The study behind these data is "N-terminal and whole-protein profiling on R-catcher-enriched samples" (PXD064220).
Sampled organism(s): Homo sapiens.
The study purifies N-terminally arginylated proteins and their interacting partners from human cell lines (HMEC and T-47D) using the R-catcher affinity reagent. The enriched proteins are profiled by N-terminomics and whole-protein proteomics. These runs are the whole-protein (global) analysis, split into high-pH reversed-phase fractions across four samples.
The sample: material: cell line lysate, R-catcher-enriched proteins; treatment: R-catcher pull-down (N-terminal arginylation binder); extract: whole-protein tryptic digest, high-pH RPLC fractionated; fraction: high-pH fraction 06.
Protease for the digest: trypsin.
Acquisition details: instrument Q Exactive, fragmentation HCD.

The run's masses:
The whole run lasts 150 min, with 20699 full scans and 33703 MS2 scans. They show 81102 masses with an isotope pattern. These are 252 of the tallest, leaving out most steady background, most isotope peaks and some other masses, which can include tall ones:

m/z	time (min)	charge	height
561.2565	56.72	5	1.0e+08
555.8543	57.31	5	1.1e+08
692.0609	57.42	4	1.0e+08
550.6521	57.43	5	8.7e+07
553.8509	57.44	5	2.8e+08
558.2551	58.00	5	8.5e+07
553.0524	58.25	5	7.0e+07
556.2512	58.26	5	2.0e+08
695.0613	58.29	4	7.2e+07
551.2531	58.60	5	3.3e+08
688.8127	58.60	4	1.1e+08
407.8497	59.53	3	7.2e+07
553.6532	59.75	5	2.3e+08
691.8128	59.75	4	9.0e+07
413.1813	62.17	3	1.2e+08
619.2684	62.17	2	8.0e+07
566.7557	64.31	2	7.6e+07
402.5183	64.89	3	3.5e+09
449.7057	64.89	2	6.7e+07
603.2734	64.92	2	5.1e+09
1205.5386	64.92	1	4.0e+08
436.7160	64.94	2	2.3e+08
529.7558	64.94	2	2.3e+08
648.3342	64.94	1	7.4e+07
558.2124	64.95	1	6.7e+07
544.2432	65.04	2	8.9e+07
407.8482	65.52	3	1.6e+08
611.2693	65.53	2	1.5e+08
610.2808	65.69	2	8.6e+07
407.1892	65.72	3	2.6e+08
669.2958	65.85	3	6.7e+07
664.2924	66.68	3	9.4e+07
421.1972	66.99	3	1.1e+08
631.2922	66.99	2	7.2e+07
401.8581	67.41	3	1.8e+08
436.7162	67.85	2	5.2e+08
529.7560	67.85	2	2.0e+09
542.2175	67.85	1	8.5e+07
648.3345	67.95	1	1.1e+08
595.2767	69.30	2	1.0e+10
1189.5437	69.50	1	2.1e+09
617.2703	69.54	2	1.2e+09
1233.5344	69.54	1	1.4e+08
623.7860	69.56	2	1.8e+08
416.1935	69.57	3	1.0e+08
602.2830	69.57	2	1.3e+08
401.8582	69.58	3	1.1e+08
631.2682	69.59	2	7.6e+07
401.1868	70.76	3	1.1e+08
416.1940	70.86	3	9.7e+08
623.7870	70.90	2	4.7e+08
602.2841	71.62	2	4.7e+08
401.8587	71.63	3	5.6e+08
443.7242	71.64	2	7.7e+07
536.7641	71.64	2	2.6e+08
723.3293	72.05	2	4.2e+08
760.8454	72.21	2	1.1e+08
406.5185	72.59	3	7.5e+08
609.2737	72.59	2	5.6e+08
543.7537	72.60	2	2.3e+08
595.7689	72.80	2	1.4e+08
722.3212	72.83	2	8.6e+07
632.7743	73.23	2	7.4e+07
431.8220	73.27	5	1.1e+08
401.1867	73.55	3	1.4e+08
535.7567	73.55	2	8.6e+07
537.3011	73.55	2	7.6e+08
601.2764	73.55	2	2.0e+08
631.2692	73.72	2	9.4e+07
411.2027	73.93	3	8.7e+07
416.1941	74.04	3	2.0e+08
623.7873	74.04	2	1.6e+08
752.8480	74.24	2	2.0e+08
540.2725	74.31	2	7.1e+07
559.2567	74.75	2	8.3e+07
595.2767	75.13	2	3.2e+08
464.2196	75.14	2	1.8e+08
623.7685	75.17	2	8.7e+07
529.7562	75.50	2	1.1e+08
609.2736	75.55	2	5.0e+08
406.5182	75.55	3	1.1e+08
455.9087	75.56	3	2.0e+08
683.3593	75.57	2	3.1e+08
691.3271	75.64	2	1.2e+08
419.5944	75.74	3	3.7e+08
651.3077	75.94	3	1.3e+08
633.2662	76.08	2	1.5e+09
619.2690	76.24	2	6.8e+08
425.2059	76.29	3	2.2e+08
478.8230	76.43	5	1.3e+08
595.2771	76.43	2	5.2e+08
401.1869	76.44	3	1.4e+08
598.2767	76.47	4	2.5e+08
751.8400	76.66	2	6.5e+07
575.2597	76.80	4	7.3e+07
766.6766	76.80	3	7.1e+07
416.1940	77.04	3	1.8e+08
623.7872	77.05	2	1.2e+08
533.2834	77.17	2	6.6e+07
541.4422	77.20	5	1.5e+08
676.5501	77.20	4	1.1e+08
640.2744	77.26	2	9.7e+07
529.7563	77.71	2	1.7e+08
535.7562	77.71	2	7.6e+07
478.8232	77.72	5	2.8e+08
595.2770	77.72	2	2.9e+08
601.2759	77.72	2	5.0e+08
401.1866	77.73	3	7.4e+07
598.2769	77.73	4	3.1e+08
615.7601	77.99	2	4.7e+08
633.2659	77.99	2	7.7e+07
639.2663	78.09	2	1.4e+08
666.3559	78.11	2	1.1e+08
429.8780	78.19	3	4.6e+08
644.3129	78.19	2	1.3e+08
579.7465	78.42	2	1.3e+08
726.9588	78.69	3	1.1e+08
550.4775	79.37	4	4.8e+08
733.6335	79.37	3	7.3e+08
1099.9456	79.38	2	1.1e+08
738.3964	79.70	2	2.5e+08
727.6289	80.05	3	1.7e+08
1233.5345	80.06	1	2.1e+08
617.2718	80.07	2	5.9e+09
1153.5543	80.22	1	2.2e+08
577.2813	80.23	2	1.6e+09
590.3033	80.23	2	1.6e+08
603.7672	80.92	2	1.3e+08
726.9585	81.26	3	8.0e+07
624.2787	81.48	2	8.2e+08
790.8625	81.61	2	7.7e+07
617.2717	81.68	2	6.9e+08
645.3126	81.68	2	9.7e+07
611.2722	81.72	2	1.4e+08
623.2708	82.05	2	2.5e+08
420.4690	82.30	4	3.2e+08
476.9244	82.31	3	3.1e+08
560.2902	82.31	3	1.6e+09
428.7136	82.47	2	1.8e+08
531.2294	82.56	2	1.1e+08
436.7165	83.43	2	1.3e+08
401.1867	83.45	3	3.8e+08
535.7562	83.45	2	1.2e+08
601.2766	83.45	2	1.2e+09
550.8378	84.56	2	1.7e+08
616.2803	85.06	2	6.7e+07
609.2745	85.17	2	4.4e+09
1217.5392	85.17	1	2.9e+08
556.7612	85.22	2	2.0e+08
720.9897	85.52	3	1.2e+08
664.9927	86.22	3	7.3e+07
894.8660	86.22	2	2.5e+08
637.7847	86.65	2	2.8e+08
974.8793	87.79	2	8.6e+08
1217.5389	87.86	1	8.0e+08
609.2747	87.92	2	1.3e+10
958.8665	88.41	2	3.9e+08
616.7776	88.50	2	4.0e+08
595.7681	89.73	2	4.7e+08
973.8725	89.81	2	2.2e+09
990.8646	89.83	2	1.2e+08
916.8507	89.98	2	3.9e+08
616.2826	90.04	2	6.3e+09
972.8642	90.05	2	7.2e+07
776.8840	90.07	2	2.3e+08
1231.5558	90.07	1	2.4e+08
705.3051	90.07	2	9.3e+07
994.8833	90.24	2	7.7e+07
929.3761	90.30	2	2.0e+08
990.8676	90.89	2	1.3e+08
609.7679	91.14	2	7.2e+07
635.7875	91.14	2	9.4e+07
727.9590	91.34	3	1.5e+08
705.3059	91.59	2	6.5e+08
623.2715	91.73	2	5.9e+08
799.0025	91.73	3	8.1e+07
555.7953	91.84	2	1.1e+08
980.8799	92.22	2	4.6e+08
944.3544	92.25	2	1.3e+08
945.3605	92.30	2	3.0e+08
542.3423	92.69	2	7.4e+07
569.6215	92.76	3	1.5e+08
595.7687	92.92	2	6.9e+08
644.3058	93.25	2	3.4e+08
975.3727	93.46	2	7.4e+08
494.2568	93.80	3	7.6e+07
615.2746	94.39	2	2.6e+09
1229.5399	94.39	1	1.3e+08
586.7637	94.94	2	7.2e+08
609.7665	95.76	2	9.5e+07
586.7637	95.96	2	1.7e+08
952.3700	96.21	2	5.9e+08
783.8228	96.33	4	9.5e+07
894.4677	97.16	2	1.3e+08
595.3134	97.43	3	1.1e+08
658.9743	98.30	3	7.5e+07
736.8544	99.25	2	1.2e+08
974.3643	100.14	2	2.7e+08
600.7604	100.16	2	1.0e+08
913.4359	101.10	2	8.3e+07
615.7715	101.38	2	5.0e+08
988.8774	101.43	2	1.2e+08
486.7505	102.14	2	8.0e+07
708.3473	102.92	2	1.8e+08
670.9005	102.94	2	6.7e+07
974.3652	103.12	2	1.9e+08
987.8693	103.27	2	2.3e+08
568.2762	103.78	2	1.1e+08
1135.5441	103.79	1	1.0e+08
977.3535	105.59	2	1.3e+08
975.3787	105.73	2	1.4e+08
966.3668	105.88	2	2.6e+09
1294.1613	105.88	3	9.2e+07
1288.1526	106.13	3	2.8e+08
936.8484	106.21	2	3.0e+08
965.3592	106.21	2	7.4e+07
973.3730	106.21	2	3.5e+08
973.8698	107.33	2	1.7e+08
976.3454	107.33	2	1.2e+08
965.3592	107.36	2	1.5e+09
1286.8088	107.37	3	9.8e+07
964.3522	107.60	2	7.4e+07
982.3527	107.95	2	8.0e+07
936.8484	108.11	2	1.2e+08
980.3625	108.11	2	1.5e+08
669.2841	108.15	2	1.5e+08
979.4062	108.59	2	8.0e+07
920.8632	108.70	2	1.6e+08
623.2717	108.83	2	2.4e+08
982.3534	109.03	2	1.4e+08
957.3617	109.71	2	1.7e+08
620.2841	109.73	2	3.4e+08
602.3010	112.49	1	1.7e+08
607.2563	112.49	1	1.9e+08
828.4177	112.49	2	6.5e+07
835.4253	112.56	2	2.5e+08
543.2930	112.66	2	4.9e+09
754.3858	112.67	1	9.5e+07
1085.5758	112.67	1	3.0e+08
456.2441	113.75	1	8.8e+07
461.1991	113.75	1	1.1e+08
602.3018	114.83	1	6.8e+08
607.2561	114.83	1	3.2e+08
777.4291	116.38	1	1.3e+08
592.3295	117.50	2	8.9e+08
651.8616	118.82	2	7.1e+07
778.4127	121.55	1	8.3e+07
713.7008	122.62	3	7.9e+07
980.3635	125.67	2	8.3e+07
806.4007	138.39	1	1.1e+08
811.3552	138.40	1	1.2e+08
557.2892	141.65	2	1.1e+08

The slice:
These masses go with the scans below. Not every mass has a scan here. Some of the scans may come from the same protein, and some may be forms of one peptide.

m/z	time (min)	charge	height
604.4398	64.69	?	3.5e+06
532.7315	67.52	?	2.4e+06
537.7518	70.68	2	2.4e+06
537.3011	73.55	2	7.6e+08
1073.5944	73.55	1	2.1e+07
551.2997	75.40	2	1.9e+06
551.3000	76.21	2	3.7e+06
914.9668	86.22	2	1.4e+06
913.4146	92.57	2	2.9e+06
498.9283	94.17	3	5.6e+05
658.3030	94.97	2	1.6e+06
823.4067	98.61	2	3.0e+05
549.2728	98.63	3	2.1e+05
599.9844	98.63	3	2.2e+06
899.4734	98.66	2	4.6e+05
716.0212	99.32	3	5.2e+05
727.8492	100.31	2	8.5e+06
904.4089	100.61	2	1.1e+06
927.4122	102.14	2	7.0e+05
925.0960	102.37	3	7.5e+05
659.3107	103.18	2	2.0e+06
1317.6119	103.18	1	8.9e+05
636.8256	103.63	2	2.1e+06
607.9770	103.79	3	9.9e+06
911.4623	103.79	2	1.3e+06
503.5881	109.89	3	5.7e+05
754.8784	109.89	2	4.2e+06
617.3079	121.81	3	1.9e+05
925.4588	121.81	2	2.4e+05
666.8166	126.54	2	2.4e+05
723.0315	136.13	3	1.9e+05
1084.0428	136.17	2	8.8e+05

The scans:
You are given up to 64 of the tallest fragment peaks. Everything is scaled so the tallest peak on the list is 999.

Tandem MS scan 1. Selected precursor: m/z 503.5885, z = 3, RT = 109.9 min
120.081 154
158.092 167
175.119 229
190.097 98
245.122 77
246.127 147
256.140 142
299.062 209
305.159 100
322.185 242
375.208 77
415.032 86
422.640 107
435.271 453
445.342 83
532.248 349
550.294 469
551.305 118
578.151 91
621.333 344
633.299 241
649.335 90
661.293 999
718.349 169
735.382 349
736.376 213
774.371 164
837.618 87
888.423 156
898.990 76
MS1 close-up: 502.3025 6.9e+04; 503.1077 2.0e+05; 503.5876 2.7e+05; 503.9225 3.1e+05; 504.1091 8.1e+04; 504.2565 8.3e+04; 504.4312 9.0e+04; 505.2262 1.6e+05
Assignments: 175.119 (y1) | 322.185 (y2) | 435.271 (y3) | 550.294 (y4) | 621.333 (y5) | 735.382 (y6) | 256.140 (b2) | 532.248 (b4) | 661.293 (b5) | 774.371 (b6) | 888.423 (b7) | 158.092 (y1-NH3) | 305.159 (y2-NH3) | 718.349 (y6-NH3) | 375.208 (a3) | 633.299 (a5) | 120.081 (imm F)
Sequences that fit:
#1 [Formyl]-ARFEELNADLFR (0.90)
Protein: Heat shock cognate 71 kDa protein (HSPA8, P11142) (or a close relative)

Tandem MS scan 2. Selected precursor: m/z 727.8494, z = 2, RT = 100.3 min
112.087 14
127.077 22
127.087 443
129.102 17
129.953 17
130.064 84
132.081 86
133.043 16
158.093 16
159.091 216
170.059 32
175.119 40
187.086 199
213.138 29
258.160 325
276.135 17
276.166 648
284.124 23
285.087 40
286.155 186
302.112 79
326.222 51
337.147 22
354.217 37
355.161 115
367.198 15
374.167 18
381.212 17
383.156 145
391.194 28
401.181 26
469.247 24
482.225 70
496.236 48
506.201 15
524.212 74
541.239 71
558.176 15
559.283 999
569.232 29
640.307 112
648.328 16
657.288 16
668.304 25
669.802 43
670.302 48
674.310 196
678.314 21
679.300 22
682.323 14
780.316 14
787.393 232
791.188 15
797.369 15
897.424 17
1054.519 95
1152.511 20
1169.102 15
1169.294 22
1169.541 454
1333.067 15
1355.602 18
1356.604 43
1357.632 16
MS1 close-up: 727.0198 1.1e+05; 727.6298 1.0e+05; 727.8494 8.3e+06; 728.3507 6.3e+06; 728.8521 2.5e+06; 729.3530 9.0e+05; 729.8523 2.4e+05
Assignments: 175.119 (y1) | 276.166 (y2) | 391.194 (y3) | 559.283 (y5) | 674.310 (y6) | 787.393 (y7) | 1054.519 (y10) | 1169.541 (y11) | 678.314 (y12 2+) | 286.155 (b2) | 401.181 (b3) | 668.304 (b6) | 158.093 (y1-NH3) | 374.167 (y3-NH3) | 657.288 (y6-NH3) | 1152.511 (y11-NH3) | 669.802 (y12-NH3 2+) | 258.160 (a2) | 640.307 (a6) | 284.124 (int. DPA) | 302.112 (int. WD) | 381.212 (int. D[Dehydrated]GII) | 383.156 (int. DD[Dehydrated]GI) | 112.087 (imm R-NH3) | 159.091 (imm W) | 670.302 (y12-NH3 2+ isotope)
Sequences that fit:
#1 VWDD[Dehydrated]GIIDPADTR (0.85)
Protein: Methylcrotonoyl-CoA carboxylase beta chain, mitochondrial (MCCC2, Q9HCC0)

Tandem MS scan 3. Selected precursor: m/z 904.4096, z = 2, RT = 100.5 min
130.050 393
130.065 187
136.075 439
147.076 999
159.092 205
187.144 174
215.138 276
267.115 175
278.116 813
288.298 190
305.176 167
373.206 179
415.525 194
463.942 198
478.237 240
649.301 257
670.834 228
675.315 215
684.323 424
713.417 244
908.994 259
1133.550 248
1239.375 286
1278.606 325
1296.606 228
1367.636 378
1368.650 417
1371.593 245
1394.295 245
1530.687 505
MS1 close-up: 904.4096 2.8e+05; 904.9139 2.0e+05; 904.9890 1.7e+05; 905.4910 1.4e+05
Assignments: 147.076 (y1) | 278.116 (y2) | 478.237 (b4) | 373.206 (b7 2+) | 1133.550 (b10) | 1296.606 (b11) | 1367.636 (b12) | 684.323 (b12 2+) | 1530.687 (b13) | 130.050 (y1-NH3) | 1278.606 (b11-H2O) | 675.315 (b12-H2O 2+) | 136.075 (imm Y) | 159.092 (imm W) | 1368.650 (b12 isotope)
Sequences that fit:
#1 E[Dehydrated]THKPLGDWSYAYMQ (0.55)
#2 ETHKPLGD[Dehydrated]WSYAYMQ (0.15)
#3 ET[Dehydrated]HKPLGDWSYAYMQ (0.15)
Protein: Delta-1-pyrroline-5-carboxylate dehydrogenase, mitochondrial (ALDH4A1, P30038)

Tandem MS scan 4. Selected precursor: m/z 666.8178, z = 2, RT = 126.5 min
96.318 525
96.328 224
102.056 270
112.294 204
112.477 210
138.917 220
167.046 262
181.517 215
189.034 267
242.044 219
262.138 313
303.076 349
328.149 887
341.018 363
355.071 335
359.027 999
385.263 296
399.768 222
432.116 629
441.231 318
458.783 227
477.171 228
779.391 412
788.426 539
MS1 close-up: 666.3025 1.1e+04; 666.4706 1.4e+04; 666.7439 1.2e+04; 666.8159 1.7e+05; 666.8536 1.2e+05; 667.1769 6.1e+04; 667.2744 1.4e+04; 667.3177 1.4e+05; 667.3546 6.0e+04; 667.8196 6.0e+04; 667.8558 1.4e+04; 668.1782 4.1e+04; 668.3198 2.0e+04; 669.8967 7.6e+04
Assignments: 262.138 (y2) | 788.426 (y6) | 189.034 (b1) | 303.076 (b2) | 432.116 (b3) | 102.056 (imm E)
Sequences that fit:
#1 [Formyl]-C[Carbamidomethyl]NEIINWLDK (0.90)
Protein: Heat shock cognate 71 kDa protein (HSPA8, P11142)

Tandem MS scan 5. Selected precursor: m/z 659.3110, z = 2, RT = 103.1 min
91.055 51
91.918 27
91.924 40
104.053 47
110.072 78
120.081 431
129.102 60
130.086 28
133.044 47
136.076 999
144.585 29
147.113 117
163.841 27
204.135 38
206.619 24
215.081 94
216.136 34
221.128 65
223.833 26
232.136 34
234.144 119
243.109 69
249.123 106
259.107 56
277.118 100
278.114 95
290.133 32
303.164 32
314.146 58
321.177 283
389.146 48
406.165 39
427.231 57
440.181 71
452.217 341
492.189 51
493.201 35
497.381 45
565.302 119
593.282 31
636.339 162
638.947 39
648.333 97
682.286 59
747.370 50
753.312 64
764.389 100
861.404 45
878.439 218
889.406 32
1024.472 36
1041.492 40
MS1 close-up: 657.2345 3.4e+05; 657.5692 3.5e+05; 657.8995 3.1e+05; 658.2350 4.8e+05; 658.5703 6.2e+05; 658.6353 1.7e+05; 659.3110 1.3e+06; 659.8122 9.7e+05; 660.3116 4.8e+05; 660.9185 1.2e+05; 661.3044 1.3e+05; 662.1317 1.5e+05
Assignments: 147.113 (y1) | 234.144 (y2) | 321.177 (y3) | 452.217 (y4) | 565.302 (y5) | 636.339 (y6) | 764.389 (y7) | 878.439 (y8) | 277.118 (b2) | 440.181 (b3) | 682.286 (b5) | 753.312 (b6) | 129.102 (y1-H2O) | 130.086 (y1-NH3) | 216.136 (y2-H2O) | 303.164 (y3-H2O) | 747.370 (y7-NH3) | 1024.472 (y9-NH3) | 259.107 (b2-H2O) | 249.123 (a2) | 243.109 (int. NQ) | 278.114 (int. YN) | 314.146 (int. NQA) | 427.231 (int. NQAI) | 104.053 (imm M) | 120.081 (imm F) | 136.076 (imm Y)
Sequences that fit:
#1 [Formyl]-TFYNQAIMSSK (0.85)
Protein: Methylcrotonoyl-CoA carboxylase beta chain, mitochondrial (MCCC2, Q9HCC0)

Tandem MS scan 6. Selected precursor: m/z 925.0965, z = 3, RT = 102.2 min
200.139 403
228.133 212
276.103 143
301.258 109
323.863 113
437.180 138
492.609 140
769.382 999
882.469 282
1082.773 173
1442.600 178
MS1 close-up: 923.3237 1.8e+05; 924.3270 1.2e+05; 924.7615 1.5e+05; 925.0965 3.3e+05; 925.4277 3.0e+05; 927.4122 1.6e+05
Assignments: 769.382 (y7) | 882.469 (y8) | 228.133 (b2) | 200.139 (a2) | 276.103 (int. GAM[Oxidation]) | 437.180 (int. PSDH)
Sequences that fit:
#1 NLDEC[Carbamidomethyl]LEGAM[Oxidation]VEGDVELLPSDHSVK at M+1 (0.60)
Protein: Ubiquitin carboxyl-terminal hydrolase 28 (USP28, Q96RU2), if the peptide is right

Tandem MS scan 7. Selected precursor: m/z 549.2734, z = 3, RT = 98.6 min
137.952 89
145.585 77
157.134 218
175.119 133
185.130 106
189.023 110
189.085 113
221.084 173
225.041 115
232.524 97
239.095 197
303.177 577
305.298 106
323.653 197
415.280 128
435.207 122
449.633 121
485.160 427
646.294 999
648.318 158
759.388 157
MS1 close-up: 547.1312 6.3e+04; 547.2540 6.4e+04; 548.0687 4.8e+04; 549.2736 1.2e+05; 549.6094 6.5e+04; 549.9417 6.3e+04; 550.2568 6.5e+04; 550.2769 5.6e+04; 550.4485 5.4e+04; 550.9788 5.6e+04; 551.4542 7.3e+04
Assignments: 175.119 (y1) | 303.177 (y2) | 646.294 (y5) | 323.653 (y5 2+) | 759.388 (y6) | 185.130 (b2) | 157.134 (a2)
Sequences that fit:
#1 AIAMSLGQDIPMDQR (0.90)
Protein: E3 ubiquitin-protein ligase HUWE1 (HUWE1, Q7Z6Z7)

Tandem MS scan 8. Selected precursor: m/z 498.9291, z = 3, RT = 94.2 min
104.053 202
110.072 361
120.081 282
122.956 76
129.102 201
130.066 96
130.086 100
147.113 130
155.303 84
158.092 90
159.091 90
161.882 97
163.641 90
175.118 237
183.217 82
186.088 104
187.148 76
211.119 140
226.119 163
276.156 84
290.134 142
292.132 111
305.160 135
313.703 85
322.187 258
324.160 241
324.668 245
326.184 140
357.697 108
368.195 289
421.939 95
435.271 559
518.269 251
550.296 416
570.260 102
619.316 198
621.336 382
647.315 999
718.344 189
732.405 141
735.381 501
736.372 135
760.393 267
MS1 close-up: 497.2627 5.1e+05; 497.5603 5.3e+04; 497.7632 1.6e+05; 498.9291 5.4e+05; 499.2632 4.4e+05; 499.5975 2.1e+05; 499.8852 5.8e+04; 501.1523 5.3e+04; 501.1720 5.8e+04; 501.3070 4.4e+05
Against scan 1, this peptide measures about 13.98 Da lighter. The peaks in common include that scan's y1, y2, y3, y4, y5 and y6. Shifted by that mass: that scan's b4 to 518.269, b5 to 647.315, b6 to 760.393.
Assignments: 175.118 (y1) | 322.187 (y2) | 435.271 (y3) | 550.296 (y4) | 621.336 (y5) | 735.381 (y6) | 368.195 (y6 2+) | 518.269 (b4) | 647.315 (b5) | 324.160 (b5 2+) | 760.393 (b6) | 158.092 (y1-NH3) | 305.160 (y2-NH3) | 718.344 (y6-NH3) | 211.119 (b2-NH3) | 619.316 (a5) | 732.405 (a6) | 186.088 (int. NA) | 120.081 (imm F)
Sequences that fit:
#1 ARFE[Methyl]ELNADLFR (0.75)
#2 AR[Methyl]FEELNADLFR (0.10)
Protein: Heat shock cognate 71 kDa protein (HSPA8, P11142) (or a close relative)

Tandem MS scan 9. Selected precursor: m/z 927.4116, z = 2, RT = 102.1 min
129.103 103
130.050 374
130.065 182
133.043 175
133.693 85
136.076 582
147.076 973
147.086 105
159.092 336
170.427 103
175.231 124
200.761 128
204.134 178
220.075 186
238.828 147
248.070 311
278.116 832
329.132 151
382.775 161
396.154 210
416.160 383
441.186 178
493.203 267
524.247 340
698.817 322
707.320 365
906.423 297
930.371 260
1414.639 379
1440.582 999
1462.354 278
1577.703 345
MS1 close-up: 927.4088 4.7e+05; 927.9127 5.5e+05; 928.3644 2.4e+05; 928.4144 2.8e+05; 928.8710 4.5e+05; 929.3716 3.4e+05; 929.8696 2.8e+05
Assignments: 147.076 (y1) | 278.116 (y2) | 441.186 (y3) | 396.154 (b3) | 524.247 (b4) | 906.423 (b8) | 707.320 (b12 2+) | 930.371 (y7-H2O) | 1577.703 (y13-H2O) | 698.817 (b12-NH3 2+) | 130.050 (a1) | 136.076 (imm Y) | 159.092 (imm W)
Sequences that fit:
#1 [Formyl]-ETHKPLGDWSYAYMQ (0.25)
#2 ET[Formyl]HKPLGDWSYAYMQ (0.15)
Protein: Delta-1-pyrroline-5-carboxylate dehydrogenase, mitochondrial (ALDH4A1, P30038), if the peptide is right

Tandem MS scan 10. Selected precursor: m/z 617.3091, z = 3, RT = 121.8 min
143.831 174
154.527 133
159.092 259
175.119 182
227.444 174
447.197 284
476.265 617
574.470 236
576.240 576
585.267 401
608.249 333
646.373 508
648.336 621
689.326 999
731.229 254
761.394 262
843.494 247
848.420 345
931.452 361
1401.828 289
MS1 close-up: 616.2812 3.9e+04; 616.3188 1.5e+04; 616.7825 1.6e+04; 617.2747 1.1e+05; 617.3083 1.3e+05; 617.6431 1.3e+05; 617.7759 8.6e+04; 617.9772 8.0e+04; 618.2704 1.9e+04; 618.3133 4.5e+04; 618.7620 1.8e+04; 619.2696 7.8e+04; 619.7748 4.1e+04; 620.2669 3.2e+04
Assignments: 175.119 (y1) | 476.265 (y4) | 646.373 (y6) | 761.394 (y7) | 848.420 (y8) | 447.197 (b3) | 576.240 (b4) | 689.326 (b5) | 931.452 (b7)
Sequences that fit:
#1 [Formyl]-RFDEILEASDGIMVAR (0.85)
Protein: Pyruvate kinase PKM (PKM, P14618)

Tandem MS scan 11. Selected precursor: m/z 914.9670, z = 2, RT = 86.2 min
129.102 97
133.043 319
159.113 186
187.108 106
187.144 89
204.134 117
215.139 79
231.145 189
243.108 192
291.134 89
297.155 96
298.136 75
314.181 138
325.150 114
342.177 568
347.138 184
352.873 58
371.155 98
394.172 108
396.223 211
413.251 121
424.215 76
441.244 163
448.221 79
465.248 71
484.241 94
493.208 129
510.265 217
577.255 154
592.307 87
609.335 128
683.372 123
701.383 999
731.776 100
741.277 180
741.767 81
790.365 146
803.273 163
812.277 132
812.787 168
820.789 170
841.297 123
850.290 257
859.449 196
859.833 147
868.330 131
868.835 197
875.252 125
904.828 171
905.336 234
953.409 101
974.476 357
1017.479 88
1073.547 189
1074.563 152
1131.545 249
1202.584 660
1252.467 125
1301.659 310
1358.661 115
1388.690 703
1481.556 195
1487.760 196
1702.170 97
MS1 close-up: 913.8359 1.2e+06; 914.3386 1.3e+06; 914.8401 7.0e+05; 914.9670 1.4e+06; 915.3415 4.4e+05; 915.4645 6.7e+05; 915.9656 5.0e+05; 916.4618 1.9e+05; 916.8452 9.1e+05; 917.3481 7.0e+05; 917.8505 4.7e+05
Assignments: 701.383 (y7) | 859.449 (y9) | 974.476 (y10) | 1073.547 (y11) | 1202.584 (y12) | 1301.659 (y13) | 1388.690 (y14) | 1487.760 (y15) | 342.177 (b4) | 441.244 (b5) | 683.372 (y7-H2O) | 325.150 (b4-NH3) | 424.215 (b5-NH3) | 510.265 (b6-H2O) | 609.335 (b7-H2O) | 129.102 (a2) | 314.181 (a4) | 413.251 (a5) | 159.113 (int. VS-CO) | 187.108 (int. VS) | 243.108 (int. GGQ) | 371.155 (int. DSAP) | 484.241 (int. PGTDL)
Sequences that fit:
#1 VGGQVSVEVDSAPGTDLAK (0.90)
Protein: Keratin, type I cytoskeletal 19 (KRT19, P08727) (or a close relative)

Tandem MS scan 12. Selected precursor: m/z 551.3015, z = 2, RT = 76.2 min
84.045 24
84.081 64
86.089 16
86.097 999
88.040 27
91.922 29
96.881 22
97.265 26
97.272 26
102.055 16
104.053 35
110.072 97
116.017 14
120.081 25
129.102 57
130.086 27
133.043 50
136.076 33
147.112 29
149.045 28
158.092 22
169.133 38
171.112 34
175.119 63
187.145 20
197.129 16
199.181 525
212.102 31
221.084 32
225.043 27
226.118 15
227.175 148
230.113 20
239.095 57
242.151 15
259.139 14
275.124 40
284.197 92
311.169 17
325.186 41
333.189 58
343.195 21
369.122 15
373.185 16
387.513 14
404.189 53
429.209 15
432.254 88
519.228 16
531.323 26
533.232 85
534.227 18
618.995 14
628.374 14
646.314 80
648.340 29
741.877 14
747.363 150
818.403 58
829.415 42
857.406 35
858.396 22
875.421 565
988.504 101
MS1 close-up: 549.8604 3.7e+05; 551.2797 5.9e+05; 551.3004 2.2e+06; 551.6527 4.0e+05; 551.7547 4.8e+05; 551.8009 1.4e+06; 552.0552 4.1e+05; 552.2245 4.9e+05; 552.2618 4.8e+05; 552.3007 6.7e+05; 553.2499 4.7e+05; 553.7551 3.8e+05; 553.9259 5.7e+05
Assignments: 175.119 (y1) | 404.189 (y3) | 533.232 (y4) | 646.314 (y5) | 747.363 (y6) | 818.403 (y7) | 875.421 (y8) | 988.504 (y9) | 227.175 (b2) | 284.197 (b3) | 158.092 (y1-NH3) | 857.406 (y8-H2O) | 858.396 (y8-NH3) | 429.209 (y8-H2O 2+) | 199.181 (a2) | 171.112 (int. LG) | 212.102 (int. GAT-H2O) | 230.113 (int. GAT) | 242.151 (int. LGA) | 343.195 (int. LGAT) | 84.045 (imm E-H2O) | 86.097 (imm L/I) | 102.055 (imm E)
Sequences that fit:
#1 ILGATIENS[Formyl]R (0.90)
Protein: Keratin, type I cytoskeletal 19 (KRT19, P08727) (or a close relative)

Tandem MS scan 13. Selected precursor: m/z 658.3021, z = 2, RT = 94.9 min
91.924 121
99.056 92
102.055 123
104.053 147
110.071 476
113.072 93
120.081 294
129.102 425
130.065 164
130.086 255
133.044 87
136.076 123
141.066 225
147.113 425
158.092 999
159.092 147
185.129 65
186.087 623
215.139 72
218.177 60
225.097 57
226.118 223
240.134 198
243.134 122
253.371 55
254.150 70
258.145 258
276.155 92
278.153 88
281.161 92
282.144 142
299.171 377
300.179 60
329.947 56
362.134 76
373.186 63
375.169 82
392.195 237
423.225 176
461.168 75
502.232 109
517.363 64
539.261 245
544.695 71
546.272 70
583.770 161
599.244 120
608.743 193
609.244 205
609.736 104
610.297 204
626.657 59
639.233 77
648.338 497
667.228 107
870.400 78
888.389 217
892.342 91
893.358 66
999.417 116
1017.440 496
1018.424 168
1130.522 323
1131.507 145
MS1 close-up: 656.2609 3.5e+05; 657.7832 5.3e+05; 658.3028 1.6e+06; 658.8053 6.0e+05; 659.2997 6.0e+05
Assignments: 147.113 (y1) | 278.153 (y2) | 392.195 (y3) | 539.261 (y4) | 610.297 (y5) | 888.389 (y7) | 1017.440 (y8) | 1130.522 (y9) | 186.087 (b2) | 299.171 (b3) | 129.102 (y1-H2O) | 130.086 (y1-NH3) | 375.169 (y3-NH3) | 999.417 (y8-H2O) | 281.161 (b3-H2O) | 282.144 (b3-NH3) | 158.092 (a2) | 185.129 (int. AL) | 215.139 (int. LE-CO) | 243.134 (int. LE) | 102.055 (imm E) | 104.053 (imm M) | 120.081 (imm F) | 136.076 (imm Y)
Sequences that fit:
#1 NALES[Formyl]YAFNMK (0.90)
Protein: Heat shock 70 kDa protein 1A (HSPA1A, P0DMV8) (or a close relative)

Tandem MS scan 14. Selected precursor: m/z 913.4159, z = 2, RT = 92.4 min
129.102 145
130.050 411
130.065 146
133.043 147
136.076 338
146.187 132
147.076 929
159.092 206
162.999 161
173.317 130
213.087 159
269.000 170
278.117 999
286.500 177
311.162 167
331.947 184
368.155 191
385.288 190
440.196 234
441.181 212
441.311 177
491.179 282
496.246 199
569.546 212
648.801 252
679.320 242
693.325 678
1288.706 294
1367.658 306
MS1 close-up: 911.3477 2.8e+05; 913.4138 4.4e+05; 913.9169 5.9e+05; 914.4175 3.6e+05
Assignments: 147.076 (y1) | 278.117 (y2) | 441.181 (y3) | 368.155 (b3) | 496.246 (b4) | 693.325 (b12 2+) | 130.050 (y1-NH3) | 213.087 (b2-H2O) | 648.801 (b11-H2O 2+) | 136.076 (imm Y) | 159.092 (imm W)
Sequences that fit:
#1 ETHKPLGDWSYAYMQ (0.90)
Protein: Delta-1-pyrroline-5-carboxylate dehydrogenase, mitochondrial (ALDH4A1, P30038)

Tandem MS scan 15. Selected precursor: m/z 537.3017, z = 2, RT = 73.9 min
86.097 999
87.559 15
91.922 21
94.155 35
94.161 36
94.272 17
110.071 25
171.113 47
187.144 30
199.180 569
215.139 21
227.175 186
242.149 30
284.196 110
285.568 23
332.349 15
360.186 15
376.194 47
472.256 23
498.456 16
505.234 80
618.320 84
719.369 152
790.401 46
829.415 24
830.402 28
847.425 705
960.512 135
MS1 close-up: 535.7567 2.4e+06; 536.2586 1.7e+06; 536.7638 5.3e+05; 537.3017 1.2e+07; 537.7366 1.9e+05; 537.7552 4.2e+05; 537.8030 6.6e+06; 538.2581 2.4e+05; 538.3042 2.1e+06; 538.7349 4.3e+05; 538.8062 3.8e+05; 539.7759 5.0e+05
Against scan 12, this peptide measures about 28.00 Da lighter. The peaks in common include scan 12's b2 and b3. Shifted by that mass: that scan's y3 to 376.194, y4 to 505.234, y5 to 618.320, y6 to 719.369, y7 to 790.401.
Assignments: 376.194 (y3) | 505.234 (y4) | 618.320 (y5) | 719.369 (y6) | 360.186 (y6 2+) | 790.401 (y7) | 847.425 (y8) | 960.512 (y9) | 227.175 (b2) | 284.196 (b3) | 829.415 (y8-H2O) | 830.402 (y8-NH3) | 199.180 (a2) | 171.113 (int. LG) | 187.144 (int. TI-CO) | 215.139 (int. TI) | 242.149 (int. LGA) | 86.097 (imm L/I)
Sequences that fit:
#1 ILGATIENSR (0.99)
Protein: Keratin, type I cytoskeletal 19 (KRT19, P08727) (or a close relative)

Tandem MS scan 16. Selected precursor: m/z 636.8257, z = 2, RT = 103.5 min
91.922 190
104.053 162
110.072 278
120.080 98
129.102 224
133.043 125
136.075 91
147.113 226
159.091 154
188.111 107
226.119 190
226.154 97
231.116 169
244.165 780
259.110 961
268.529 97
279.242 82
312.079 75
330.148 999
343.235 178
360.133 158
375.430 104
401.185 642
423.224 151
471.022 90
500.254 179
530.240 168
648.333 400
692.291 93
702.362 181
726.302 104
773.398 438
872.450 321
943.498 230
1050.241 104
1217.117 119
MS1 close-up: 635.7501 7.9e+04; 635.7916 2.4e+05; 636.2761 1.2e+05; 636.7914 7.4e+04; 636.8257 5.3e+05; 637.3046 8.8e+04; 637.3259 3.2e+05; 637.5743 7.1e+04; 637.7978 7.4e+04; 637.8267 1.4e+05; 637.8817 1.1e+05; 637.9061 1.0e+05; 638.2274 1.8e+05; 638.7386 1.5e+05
Assignments: 147.113 (y1) | 244.165 (y2) | 343.235 (y3) | 702.362 (y6) | 773.398 (y7) | 943.498 (y9) | 259.110 (b2) | 330.148 (b3) | 401.185 (b4) | 500.254 (b5) | 129.102 (y1-H2O) | 226.154 (y2-H2O) | 231.116 (a2) | 360.133 (int. C[Carbamidomethyl]AQ) | 104.053 (imm M) | 133.043 (imm C(cam))
Sequences that fit:
#1 [Formyl]-MVAAVAC[Carbamidomethyl]AQVPK (0.90)
Protein: Methylcrotonoyl-CoA carboxylase beta chain, mitochondrial (MCCC2, Q9HCC0)

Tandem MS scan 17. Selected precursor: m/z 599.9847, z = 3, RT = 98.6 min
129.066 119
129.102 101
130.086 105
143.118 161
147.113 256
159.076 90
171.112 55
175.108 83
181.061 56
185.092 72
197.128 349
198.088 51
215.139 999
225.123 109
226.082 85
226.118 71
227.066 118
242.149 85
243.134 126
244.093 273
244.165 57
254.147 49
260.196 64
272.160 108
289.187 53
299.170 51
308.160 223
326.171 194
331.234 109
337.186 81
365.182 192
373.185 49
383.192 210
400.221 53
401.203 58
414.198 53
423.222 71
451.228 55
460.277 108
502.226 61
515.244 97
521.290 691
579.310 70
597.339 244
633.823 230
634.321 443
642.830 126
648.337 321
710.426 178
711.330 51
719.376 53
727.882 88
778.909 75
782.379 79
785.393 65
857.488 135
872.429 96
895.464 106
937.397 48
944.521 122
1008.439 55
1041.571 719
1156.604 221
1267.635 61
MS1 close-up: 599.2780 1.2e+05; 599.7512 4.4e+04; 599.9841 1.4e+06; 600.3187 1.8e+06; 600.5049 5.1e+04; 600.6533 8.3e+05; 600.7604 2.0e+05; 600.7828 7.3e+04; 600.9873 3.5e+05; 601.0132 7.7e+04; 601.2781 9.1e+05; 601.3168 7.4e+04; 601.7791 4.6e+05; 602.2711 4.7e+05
Assignments: 147.113 (y1) | 260.196 (y2) | 331.234 (y3) | 460.277 (y4) | 597.339 (y5) | 299.170 (y5 2+) | 710.426 (y6) | 857.488 (y7) | 944.521 (y8) | 1041.571 (y9) | 521.290 (y9 2+) | 1156.604 (y10) | 642.830 (y11 2+) | 727.882 (y13 2+) | 243.134 (b2) | 401.203 (b4) | 129.102 (y1-H2O) | 130.086 (y1-NH3) | 1267.635 (y11-NH3) | 633.823 (y11-H2O 2+) | 634.321 (y11-NH3 2+) | 719.376 (y13-NH3 2+) | 225.123 (b2-H2O) | 326.171 (b3-H2O) | 383.192 (b4-H2O) | 215.139 (a2) | 143.118 (int. GI-CO) | 159.076 (int. TG) | 171.112 (int. GI) | 185.092 (int. PS) | 242.149 (int. IQ) | 244.093 (int. QD) | 272.160 (int. ITG) | 400.221 (int. TGIQ) | 414.198 (int. GIQD) | 451.228 (int. LHEA)
Sequences that fit:
#1 EITGIQDPSFLHEALK (0.99)
Protein: Ubiquitin carboxyl-terminal hydrolase 28 (USP28, Q96RU2)

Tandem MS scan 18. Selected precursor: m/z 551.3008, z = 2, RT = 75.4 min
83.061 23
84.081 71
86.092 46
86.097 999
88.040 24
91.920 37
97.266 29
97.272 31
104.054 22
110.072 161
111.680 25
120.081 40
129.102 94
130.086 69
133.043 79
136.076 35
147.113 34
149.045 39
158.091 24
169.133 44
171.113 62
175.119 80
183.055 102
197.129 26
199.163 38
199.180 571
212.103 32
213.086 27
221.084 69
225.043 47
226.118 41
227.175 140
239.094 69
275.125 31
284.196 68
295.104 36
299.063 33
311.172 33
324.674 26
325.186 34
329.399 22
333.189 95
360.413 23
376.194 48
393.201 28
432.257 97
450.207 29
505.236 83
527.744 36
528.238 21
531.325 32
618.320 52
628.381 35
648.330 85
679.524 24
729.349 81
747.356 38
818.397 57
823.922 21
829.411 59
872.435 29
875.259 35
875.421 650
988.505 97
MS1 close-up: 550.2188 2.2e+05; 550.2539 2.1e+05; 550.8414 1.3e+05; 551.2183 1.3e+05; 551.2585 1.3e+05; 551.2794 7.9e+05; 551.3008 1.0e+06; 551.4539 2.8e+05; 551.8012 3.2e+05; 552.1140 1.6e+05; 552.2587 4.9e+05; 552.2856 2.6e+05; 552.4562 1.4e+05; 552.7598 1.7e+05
Same precursor as scan 12. A modification may sit on another residue here, which would move the fragments between the two sites. Recurring here: that scan's b2, b3, y1, y6, y7, y8 and y9.
Assignments: 175.119 (y1) | 376.194 (y3) | 505.236 (y4) | 618.320 (y5) | 747.356 (y6) | 818.397 (y7) | 875.421 (y8) | 988.505 (y9) | 227.175 (b2) | 284.196 (b3) | 158.091 (y1-NH3) | 729.349 (y6-H2O) | 199.180 (a2) | 171.113 (int. LG) | 86.097 (imm L/I)
Sequences that fit:
#1 ILGAT[Formyl]IENSR (0.90)
Protein: Keratin, type I cytoskeletal 19 (KRT19, P08727) (or a close relative)

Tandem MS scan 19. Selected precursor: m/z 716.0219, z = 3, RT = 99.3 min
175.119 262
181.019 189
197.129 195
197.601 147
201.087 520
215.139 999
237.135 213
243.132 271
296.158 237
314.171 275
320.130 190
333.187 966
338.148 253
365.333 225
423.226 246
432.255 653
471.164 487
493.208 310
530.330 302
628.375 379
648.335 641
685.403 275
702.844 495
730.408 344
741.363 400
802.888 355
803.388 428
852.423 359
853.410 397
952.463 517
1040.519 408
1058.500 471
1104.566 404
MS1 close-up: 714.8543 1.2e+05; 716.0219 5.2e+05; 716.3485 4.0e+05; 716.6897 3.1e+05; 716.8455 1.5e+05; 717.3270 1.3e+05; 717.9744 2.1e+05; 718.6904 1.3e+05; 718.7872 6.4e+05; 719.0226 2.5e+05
Assignments: 175.119 (y1) | 530.330 (y4) | 730.408 (y6) | 702.844 (y11 2+) | 802.888 (y13 2+) | 852.423 (y14 2+) | 952.463 (y16 2+) | 243.132 (b2) | 314.171 (b3) | 1104.566 (y9-CH4SO) | 296.158 (b3-H2O) | 215.139 (a2) | 338.148 (int. AEH) | 803.388 (y13 2+ isotope)
Sequences that fit:
#1 ELAEVAEHVQYM[Oxidation]AELIER (0.99)
Protein: Geminin (GMNN, O75496)

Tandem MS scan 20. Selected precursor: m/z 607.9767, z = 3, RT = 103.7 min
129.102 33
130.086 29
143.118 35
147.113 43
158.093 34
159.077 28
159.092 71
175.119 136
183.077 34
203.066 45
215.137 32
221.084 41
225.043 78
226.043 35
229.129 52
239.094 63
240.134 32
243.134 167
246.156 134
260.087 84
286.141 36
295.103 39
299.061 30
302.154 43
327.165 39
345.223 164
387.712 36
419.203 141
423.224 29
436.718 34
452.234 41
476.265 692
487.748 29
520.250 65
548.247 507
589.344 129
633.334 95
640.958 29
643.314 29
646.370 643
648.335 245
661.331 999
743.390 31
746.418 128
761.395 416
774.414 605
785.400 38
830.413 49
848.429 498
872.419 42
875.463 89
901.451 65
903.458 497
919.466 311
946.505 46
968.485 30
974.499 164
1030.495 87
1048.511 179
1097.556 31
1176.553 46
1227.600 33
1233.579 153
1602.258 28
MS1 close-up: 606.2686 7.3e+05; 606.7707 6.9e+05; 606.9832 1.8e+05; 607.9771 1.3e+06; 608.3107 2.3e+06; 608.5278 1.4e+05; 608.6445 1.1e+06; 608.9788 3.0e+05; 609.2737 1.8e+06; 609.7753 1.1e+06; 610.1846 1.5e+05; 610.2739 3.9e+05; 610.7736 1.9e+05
Against scan 10, this peptide measures about 28.00 Da lighter. Shared peaks include that scan's y1, y4, y6, y7 and y8. Moved by the same mass: scan 10's b3 to 419.203, b4 to 548.247, b5 to 661.331, b7 to 903.458.
Assignments: 175.119 (y1) | 246.156 (y2) | 345.223 (y3) | 476.265 (y4) | 589.344 (y5) | 646.370 (y6) | 761.395 (y7) | 848.429 (y8) | 919.466 (y9) | 1048.511 (y10) | 419.203 (b3) | 548.247 (b4) | 661.331 (b5) | 774.414 (b6) | 387.712 (b6 2+) | 903.458 (b7) | 452.234 (b7 2+) | 974.499 (b8) | 487.748 (b8 2+) | 1176.553 (b10) | 1233.579 (b11) | 158.093 (y1-NH3) | 229.129 (y2-NH3) | 743.390 (y7-H2O) | 830.413 (y8-H2O) | 901.451 (y9-H2O) | 1030.495 (y10-H2O) | 643.314 (b5-H2O) | 520.250 (a4) | 633.334 (a5) | 746.418 (a6) | 875.463 (a7) | 946.505 (a8) | 159.077 (int. AS) | 203.066 (int. SD) | 215.137 (int. EI-CO) | 243.134 (int. EI) | 260.087 (int. SDG) | 286.141 (int. DGI) | 302.154 (int. GIM)
Sequences that fit:
#1 RFDEILEASDGIMVAR (0.99)
Protein: Pyruvate kinase PKM (PKM, P14618)

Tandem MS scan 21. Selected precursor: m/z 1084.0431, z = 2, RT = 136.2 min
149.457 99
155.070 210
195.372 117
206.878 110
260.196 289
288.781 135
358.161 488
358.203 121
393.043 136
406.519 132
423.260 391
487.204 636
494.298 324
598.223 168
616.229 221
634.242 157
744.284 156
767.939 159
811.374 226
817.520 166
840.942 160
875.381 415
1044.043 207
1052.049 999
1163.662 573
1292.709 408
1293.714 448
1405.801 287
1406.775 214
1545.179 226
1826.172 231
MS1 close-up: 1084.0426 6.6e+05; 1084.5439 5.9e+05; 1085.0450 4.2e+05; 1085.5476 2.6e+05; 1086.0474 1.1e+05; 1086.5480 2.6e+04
Assignments: 260.196 (y2) | 423.260 (y3) | 494.298 (y4) | 1163.662 (y10) | 1292.709 (y11) | 1405.801 (y12) | 840.942 (y14 2+) | 358.161 (b3) | 487.204 (b4) | 634.242 (b5) | 875.381 (b7) | 616.229 (b5-H2O) | 744.284 (b6-H2O) | 1052.049 (parent-CH4SO 2+) | 1293.714 (y11 isotope)
Sequences that fit:
#1 [Formyl]-TDLEM[Oxidation]QIEGLKEELAYLK (0.90)
Protein: Keratin, type I cytoskeletal 19 (KRT19, P08727) (or a close relative)

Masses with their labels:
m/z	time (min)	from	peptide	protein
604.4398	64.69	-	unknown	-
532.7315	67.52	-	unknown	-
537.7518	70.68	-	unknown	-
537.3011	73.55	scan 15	ILGATIENSR	KRT19 (or a close relative)
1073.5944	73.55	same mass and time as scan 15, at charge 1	ILGATIENSR	KRT19 (or a close relative)
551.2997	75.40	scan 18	ILGAT[Formyl]IENSR	KRT19 (or a close relative)
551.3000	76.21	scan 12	ILGATIENS[Formyl]R	KRT19 (or a close relative)
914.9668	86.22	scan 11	VGGQVSVEVDSAPGTDLAK	KRT19 (or a close relative)
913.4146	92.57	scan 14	ETHKPLGDWSYAYMQ	ALDH4A1
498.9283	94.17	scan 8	ARFE[Methyl]ELNADLFR (site uncertain)	HSPA8 (or a close relative)
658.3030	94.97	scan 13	NALES[Formyl]YAFNMK	HSPA1A (or a close relative)
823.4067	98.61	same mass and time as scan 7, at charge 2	AIAMSLGQDIPMDQR	HUWE1
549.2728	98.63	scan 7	AIAMSLGQDIPMDQR	HUWE1
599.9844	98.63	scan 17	EITGIQDPSFLHEALK	USP28
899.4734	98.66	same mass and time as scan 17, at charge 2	EITGIQDPSFLHEALK	USP28
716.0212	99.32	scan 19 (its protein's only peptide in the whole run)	ELAEVAEHVQYM[Oxidation]AELIER	GMNN (rests on one peptide)
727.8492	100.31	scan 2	VWDD[Dehydrated]GIIDPADTR	MCCC2
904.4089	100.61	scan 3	E[Dehydrated]THKPLGDWSYAYMQ (site uncertain)	ALDH4A1
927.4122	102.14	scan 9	[Formyl]-ETHKPLGDWSYAYMQ (only a guess)	ALDH4A1, if the peptide is right
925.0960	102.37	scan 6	NLDEC[Carbamidomethyl]LEGAM[Oxidation]VEGDVELLPSDHSVK at M+1 (uncertain)	USP28, if the peptide is right
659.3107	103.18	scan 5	[Formyl]-TFYNQAIMSSK	MCCC2
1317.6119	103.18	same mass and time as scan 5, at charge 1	[Formyl]-TFYNQAIMSSK	MCCC2
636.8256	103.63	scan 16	[Formyl]-MVAAVAC[Carbamidomethyl]AQVPK	MCCC2
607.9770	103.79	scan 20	RFDEILEASDGIMVAR	PKM
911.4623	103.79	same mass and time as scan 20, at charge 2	RFDEILEASDGIMVAR	PKM
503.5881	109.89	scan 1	[Formyl]-ARFEELNADLFR	HSPA8 (or a close relative)
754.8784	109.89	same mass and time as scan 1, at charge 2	[Formyl]-ARFEELNADLFR	HSPA8 (or a close relative)
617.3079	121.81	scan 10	[Formyl]-RFDEILEASDGIMVAR	PKM
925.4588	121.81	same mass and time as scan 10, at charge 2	[Formyl]-RFDEILEASDGIMVAR	PKM
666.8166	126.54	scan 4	[Formyl]-C[Carbamidomethyl]NEIINWLDK	HSPA8
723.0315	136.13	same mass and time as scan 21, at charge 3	[Formyl]-TDLEM[Oxidation]QIEGLKEELAYLK	KRT19 (or a close relative)
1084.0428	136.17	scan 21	[Formyl]-TDLEM[Oxidation]QIEGLKEELAYLK	KRT19 (or a close relative)

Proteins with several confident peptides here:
- Scans 1, 4 and 8: 2 peptides of Heat shock cognate 71 kDa protein (HSPA8, P11142). These scans cover residues 300-311 and 574-583 of its 646 residues. 1 of the peptides could also come from a close relative.
- Scans 2, 5 and 16: 3 peptides of Methylcrotonoyl-CoA carboxylase beta chain, mitochondrial (MCCC2, Q9HCC0). These scans cover residues 194-204, 425-436 and 526-538 of its 563 residues.
- Scans 11, 12, 15, 18 and 21: 3 peptides of Keratin, type I cytoskeletal 19 (KRT19, P08727). These scans cover residues 141-150, 198-215 and 229-247 of its 400 residues.